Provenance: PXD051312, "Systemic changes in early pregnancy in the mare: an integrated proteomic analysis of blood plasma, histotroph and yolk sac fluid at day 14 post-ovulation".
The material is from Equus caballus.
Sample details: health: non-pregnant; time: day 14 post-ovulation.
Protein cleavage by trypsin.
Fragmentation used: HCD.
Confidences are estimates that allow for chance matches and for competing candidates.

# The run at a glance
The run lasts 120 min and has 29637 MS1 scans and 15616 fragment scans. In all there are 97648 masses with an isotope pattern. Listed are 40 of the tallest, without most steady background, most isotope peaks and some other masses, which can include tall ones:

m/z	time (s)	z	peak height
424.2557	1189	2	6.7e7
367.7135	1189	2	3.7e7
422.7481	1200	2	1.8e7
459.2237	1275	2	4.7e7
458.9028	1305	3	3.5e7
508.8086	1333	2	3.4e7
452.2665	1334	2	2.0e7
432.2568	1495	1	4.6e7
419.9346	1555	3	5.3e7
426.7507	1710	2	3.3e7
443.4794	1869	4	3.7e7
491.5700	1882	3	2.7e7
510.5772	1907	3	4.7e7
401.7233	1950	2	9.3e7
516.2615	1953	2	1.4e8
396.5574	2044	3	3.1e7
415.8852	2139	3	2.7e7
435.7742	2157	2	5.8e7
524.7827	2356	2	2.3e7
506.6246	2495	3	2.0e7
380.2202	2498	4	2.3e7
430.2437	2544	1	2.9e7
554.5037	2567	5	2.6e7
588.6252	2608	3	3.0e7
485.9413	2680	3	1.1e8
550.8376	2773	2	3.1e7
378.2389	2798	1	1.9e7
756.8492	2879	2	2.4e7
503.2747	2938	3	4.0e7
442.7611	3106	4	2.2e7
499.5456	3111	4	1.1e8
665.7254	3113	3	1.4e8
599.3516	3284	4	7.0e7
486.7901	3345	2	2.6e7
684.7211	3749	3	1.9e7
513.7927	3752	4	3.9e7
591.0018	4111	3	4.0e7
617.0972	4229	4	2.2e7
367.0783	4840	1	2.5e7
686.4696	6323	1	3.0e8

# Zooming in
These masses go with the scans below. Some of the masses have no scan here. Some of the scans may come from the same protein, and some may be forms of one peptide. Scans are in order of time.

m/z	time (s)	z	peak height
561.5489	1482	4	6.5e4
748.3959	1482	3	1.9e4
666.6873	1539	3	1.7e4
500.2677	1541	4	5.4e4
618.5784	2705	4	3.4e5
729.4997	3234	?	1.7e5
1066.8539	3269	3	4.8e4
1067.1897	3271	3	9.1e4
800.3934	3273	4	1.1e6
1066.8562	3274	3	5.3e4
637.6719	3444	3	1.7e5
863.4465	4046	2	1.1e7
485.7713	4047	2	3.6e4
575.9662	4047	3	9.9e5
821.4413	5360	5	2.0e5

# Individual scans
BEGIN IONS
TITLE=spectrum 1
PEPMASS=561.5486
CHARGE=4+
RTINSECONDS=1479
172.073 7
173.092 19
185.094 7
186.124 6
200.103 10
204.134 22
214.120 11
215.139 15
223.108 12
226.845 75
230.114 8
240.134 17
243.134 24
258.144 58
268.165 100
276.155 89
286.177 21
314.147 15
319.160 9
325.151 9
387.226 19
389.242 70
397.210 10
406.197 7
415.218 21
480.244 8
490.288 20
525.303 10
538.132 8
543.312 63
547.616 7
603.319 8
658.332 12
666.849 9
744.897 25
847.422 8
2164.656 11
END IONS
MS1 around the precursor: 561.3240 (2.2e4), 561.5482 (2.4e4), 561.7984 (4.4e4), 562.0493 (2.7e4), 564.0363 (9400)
Suggested sequence: VNGAAITQGVQTTRPSKQSN[Deamidated]GK
How sure: fairly high, 90%
Labelled peaks: 186.124 a_2; 204.134 y_2; 214.120 b_2; 319.160 y_3; 325.151 b_4-NH3; 406.197 y_4; 658.332 y_12-NH3 2+; 666.849 y_12 2+; 744.897 y_14 2+

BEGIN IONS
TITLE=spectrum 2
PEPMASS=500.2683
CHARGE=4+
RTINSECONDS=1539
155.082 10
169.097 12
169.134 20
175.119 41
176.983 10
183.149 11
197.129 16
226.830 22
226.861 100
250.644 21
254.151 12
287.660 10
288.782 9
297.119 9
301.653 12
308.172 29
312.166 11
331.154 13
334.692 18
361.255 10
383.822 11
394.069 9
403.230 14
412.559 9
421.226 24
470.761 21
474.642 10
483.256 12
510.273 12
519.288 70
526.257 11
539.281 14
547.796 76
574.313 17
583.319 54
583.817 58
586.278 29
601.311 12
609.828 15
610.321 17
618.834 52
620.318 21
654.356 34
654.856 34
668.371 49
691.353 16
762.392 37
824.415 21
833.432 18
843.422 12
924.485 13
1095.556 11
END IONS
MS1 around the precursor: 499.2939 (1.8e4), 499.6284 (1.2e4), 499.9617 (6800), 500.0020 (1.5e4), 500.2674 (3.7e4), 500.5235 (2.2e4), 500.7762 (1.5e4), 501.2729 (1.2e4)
Suggested sequence: VAHPNTAAAAGPVVRPC[Carbamidomethyl]PGR
How sure: high, 99%
Labelled peaks: 155.082 internal GP; 169.134 internal PV-CO; 175.119 y_1; 197.129 internal PV; 254.151 internal GPV; 301.653 b_6-H2O 2+; 308.172 b_3; 312.166 y_3-NH3; 421.226 y_7 2+; 470.761 y_8 2+; 519.288 y_9 2+; 539.281 y_10-NH3 2+; 547.796 y_10 2+; 583.319 y_11 2+; 583.817 y_11 2+ 13C; 586.278 y_5; 610.321 y_12-NH3 2+; 618.834 y_12 2+; 620.318 b_6; 654.356 y_13 2+; 654.856 y_13 2+ 13C; 691.353 b_7; 762.392 b_8; 824.415 y_7-NH3; 833.432 b_9

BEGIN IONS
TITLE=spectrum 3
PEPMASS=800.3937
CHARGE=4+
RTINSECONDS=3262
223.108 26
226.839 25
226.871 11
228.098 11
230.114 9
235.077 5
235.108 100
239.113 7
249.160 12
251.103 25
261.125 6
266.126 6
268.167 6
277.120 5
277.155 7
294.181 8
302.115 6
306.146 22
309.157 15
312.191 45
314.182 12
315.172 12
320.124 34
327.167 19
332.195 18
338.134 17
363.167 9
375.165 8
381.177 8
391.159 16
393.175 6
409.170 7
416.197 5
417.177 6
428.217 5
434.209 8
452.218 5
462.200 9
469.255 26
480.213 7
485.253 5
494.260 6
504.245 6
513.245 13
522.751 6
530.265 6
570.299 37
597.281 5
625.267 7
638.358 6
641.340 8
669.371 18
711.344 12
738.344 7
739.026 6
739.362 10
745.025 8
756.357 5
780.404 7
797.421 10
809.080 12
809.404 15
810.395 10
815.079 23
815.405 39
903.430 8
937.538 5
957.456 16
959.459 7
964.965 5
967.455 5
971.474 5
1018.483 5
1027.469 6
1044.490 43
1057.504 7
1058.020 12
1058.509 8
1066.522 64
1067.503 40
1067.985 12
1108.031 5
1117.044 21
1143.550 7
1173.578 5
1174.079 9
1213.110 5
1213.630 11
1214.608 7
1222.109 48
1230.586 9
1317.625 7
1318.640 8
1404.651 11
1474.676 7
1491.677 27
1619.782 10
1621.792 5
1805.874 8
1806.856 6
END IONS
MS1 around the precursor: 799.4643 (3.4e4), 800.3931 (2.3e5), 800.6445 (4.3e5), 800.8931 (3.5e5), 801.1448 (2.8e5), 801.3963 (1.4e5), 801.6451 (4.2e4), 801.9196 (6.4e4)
Suggested sequence: YAASSYLPLTPTQWKSSSSVSC[Carbamidomethyl]QVTHQGK
How sure: high, 99%
Labelled peaks: 223.108 internal SY-CO; 230.114 internal TQ; 235.108 b_2; 239.113 internal TH; 249.160 internal YL-CO; 251.103 internal SY; 266.126 internal HQ; 277.155 internal YL; 294.181 internal PLT-H2O; 306.146 b_3; 309.157 internal PTQ-H2O; 312.191 internal PLT; 314.182 y_3-H2O; 315.172 y_3-NH3; 320.124 internal SSY-H2O; 327.167 internal PTQ; 332.195 y_3; 338.134 internal SSY; 375.165 b_4-H2O; 393.175 b_4; 409.170 internal ASSY; 428.217 internal TPTQ; 452.218 y_4-NH3; 462.200 b_5-H2O; 469.255 y_4; 480.213 b_5; 513.245 internal PTQW; 522.751 y_9 2+; 570.299 y_5; 625.267 b_6-H2O; 641.340 internal PTQWK; 669.371 y_6; 711.344 y_19 3+; 738.344 b_7-H2O; 745.025 y_20 3+; 756.357 b_7; 780.404 y_7-NH3; 797.421 y_7; 810.395 y_15 2+; 815.079 y_22 3+; 903.430 y_16 2+; 957.456 y_8; 967.455 y_17 2+; 1027.469 y_9-NH3; 1044.490 y_9; 1057.504 y_19-H2O 2+; 1058.020 y_19-NH3 2+; 1066.522 y_19 2+; 1108.031 y_20-H2O 2+; 1117.044 y_20 2+; 1143.550 y_10; 1173.578 y_21 2+; 1174.079 y_21 2+ 13C; 1213.110 y_22-H2O 2+; 1222.109 y_22 2+; 1230.586 y_11; 1317.625 y_12; 1404.651 y_13; 1474.676 y_14-NH3; 1491.677 y_14; 1619.782 y_15; 1805.874 y_16

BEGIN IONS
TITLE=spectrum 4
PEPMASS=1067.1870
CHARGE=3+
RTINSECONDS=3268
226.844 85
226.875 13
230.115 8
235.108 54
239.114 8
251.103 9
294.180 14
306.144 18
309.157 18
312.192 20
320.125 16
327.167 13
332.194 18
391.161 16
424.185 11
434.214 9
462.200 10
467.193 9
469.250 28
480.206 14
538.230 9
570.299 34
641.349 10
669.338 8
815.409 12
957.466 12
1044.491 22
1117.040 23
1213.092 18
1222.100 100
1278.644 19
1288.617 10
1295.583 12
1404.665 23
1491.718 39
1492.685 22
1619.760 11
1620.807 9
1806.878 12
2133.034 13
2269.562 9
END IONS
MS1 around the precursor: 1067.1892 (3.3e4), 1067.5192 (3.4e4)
Suggested sequence: YAASSYLPLTPTQWKSSSSVSC[Carbamidomethyl]QVTHQGK selected as M+1
How sure: fairly high, 90%
Labelled peaks: 230.115 internal TQ; 235.108 b_2; 239.114 internal TH; 251.103 internal SY; 294.180 internal PLT-H2O; 306.144 b_3; 309.157 internal PTQ-H2O; 312.192 internal PLT; 327.167 internal PTQ; 332.194 y_3; 462.200 b_5-H2O; 469.250 y_4; 480.206 b_5; 570.299 y_5; 957.466 y_8; 1044.491 y_9; 1117.040 y_20 2+; 1213.092 y_22-H2O 2+; 1222.100 y_22 2+; 1278.644 y_23 2+; 1404.665 y_13; 1619.760 y_15

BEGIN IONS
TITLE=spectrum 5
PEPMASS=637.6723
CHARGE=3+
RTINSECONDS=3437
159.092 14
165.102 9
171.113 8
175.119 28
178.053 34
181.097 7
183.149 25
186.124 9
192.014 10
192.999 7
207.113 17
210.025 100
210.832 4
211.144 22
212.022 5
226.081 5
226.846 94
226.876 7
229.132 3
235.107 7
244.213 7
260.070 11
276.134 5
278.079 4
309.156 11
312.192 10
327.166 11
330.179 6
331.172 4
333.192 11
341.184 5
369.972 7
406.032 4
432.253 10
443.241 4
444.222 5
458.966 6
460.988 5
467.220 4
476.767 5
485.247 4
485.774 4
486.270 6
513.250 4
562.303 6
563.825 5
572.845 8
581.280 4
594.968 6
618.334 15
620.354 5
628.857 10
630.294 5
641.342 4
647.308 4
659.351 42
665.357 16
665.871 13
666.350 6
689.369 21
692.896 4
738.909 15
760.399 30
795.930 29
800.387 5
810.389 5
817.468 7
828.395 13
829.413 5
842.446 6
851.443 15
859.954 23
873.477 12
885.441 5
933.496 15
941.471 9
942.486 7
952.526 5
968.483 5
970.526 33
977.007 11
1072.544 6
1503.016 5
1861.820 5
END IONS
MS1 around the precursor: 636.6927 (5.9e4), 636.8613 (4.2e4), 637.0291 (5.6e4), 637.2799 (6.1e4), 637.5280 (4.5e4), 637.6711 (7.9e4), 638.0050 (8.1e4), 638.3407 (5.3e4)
Suggested sequence: GKYAASSYLPLTPTQWK
How sure: high, 99%
Labelled peaks: 159.092 imm. W; 186.124 b_2; 309.156 internal PTQ-H2O; 312.192 internal PLT; 327.166 internal PTQ; 330.179 y_5 2+; 331.172 b_3-H2O; 333.192 y_2; 443.241 y_3-H2O; 444.222 y_3-NH3; 476.767 y_8-H2O 2+; 485.774 y_8 2+; 562.303 y_4; 641.342 y_5-H2O; 647.308 b_7-H2O; 659.351 y_5; 666.350 b_13-H2O 2+; 760.399 y_6; 828.395 b_8; 873.477 y_7; 941.471 b_9; 952.526 y_8-H2O; 970.526 y_8

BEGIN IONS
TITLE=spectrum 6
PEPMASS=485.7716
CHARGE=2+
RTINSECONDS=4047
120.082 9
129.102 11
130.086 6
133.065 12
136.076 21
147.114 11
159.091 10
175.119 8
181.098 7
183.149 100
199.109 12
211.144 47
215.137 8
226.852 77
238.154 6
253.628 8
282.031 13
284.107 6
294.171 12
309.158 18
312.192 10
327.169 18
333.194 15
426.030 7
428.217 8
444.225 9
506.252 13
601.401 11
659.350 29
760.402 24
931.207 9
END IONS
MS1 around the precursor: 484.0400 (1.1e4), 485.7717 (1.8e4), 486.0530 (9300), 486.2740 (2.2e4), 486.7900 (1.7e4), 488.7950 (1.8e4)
Compared with scan 5, this peptide measures about 940.47 Da lighter. The peaks in common include that scan's y_2, y_5 and y_6.
Suggested sequence: PLTPTQWK
How sure: fairly high, 95%
Labelled peaks: 129.102 y_1-H2O; 130.086 y_1-NH3; 147.114 y_1; 159.091 imm. W; 181.098 internal TP-H2O; 183.149 a_2; 199.109 internal TP; 211.144 b_2; 215.137 internal LT; 309.158 internal PTQ-H2O; 312.192 b_3; 327.169 internal PTQ; 333.194 y_2; 428.217 internal TPTQ; 444.225 y_3-NH3; 659.350 y_5; 760.402 y_6

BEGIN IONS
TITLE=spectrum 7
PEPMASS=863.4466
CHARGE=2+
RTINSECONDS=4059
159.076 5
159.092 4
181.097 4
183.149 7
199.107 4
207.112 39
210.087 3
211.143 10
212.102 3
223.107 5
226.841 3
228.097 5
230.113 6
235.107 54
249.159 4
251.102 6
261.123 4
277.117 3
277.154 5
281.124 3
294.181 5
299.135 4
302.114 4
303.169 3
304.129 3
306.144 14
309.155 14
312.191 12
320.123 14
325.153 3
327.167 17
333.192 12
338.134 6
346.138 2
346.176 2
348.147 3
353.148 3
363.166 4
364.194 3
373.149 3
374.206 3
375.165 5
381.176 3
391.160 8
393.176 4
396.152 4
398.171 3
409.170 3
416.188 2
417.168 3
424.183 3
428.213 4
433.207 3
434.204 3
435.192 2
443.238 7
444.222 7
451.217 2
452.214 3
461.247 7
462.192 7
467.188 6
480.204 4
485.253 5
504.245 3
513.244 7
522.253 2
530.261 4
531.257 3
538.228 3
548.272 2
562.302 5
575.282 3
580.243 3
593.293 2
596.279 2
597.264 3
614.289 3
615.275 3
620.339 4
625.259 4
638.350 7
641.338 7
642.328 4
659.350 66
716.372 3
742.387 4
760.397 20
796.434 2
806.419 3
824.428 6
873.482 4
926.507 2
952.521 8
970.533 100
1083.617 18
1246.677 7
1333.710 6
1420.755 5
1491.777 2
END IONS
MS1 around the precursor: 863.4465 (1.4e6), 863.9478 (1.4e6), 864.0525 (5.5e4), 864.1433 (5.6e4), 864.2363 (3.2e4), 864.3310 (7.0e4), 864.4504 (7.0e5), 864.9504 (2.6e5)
Relative to scan 5, the neutral mass is about 185.12 Da lighter. Recurring here: scan 5's y_2, y_4, y_5, y_6, y_7 and y_8.
Suggested sequence: YAASSYLPLTPTQWK
How sure: high, 99%
Labelled peaks: 159.076 internal AS; 159.092 imm. W; 181.097 internal TP-H2O; 183.149 internal LP-CO; 199.107 internal TP; 207.112 a_2; 211.143 internal LP; 212.102 internal TQ-H2O; 223.107 internal SY-CO; 230.113 internal TQ; 235.107 b_2; 249.159 internal YL-CO; 251.102 internal SY; 277.154 internal YL; 294.181 internal PLT-H2O; 306.144 b_3; 309.155 internal PTQ-H2O; 312.191 internal PLT; 320.123 internal SSY-H2O; 327.167 internal PTQ; 333.192 y_2; 338.134 internal SSY; 374.206 internal YLP; 375.165 b_4-H2O; 393.176 b_4; 409.170 internal ASSY; 428.213 internal TPTQ; 443.238 y_3-H2O; 444.222 y_3-NH3; 451.217 internal SSYL; 452.214 a_5; 461.247 y_3; 462.192 b_5-H2O; 480.204 b_5; 513.244 internal PTQW; 562.302 y_4; 625.259 b_6-H2O; 638.350 internal PLTPTQ; 641.338 y_5-H2O; 642.328 y_5-NH3; 659.350 y_5; 742.387 y_6-H2O; 760.397 y_6; 873.482 y_7; 952.521 y_8-H2O; 970.533 y_8; 1083.617 y_9; 1246.677 y_10; 1333.710 y_11; 1420.755 y_12; 1491.777 y_13

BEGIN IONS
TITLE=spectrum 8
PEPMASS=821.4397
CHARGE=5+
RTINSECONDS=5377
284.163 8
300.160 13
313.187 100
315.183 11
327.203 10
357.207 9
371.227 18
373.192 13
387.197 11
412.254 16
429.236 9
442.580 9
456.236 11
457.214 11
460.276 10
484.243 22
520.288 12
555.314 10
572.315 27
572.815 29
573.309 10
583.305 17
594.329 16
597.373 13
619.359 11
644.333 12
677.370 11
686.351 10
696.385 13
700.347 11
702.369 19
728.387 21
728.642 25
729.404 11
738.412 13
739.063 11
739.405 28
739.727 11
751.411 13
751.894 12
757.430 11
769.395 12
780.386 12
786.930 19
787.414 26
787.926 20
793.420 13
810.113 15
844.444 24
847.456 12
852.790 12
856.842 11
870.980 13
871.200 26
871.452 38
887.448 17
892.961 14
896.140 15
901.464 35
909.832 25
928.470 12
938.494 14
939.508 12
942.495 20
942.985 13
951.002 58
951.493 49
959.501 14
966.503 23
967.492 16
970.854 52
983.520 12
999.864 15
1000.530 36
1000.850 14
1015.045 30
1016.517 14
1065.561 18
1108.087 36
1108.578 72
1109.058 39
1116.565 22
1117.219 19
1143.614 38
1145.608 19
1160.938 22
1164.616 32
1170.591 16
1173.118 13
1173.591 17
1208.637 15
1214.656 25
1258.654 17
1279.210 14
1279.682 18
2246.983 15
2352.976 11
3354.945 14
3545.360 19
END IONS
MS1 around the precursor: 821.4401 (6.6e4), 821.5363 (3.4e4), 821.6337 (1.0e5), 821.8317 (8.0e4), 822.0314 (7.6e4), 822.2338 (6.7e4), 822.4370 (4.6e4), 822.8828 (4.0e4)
Suggested sequence: AQLVPLPVSVHVEFAVAATDC[Carbamidomethyl]VAKEVIDPAKC[Carbamidomethyl]NLLAEK selected as M+1
How sure: low, 60%
Labelled peaks: 313.187 b_3; 412.254 b_4; 460.276 y_4; 572.315 y_10 2+; 572.815 y_10 2+ 13C; 677.370 y_12-H2O 2+; 870.980 b_17-NH3 2+; 1143.614 y_10; 1160.938 y_32 3+; 1173.118 y_21 2+; 1208.637 y_22 2+; 1258.654 y_11

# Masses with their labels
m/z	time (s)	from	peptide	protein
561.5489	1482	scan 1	VNGAAITQGVQTTRPSKQSN[Deamidated]GK	IGL
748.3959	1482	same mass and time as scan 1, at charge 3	VNGAAITQGVQTTRPSKQSN[Deamidated]GK	IGL
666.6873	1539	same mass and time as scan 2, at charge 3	VAHPNTAAAAGPVVRPC[Carbamidomethyl]PGR	AHSG
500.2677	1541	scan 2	VAHPNTAAAAGPVVRPC[Carbamidomethyl]PGR	AHSG
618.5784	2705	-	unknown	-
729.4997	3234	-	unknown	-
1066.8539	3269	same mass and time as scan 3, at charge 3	YAASSYLPLTPTQWKSSSSVSC[Carbamidomethyl]QVTHQGK	IGL
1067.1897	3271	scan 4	YAASSYLPLTPTQWKSSSSVSC[Carbamidomethyl]QVTHQGK selected as M+1	IGL
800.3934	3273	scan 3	YAASSYLPLTPTQWKSSSSVSC[Carbamidomethyl]QVTHQGK	IGL
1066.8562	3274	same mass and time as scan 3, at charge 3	YAASSYLPLTPTQWKSSSSVSC[Carbamidomethyl]QVTHQGK	IGL
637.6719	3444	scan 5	GKYAASSYLPLTPTQWK	IGL
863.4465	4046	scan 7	YAASSYLPLTPTQWK	IGL
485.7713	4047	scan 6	PLTPTQWK	IGL
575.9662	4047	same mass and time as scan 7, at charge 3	YAASSYLPLTPTQWK	IGL
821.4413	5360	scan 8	AQLVPLPVSVHVEFAVAATDC[Carbamidomethyl]VAKEVIDPAKC[Carbamidomethyl]NLLAEK selected as M+1 (uncertain)	AHSG, if the peptide is right

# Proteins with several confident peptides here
- Scans 1, 3, 4, 5, 6 and 7: 5 peptides of Immmunoglobulin lambda light chain variable region (IGL, A0A0A1E487). These scans cover residues 175-225 of its 226 residues.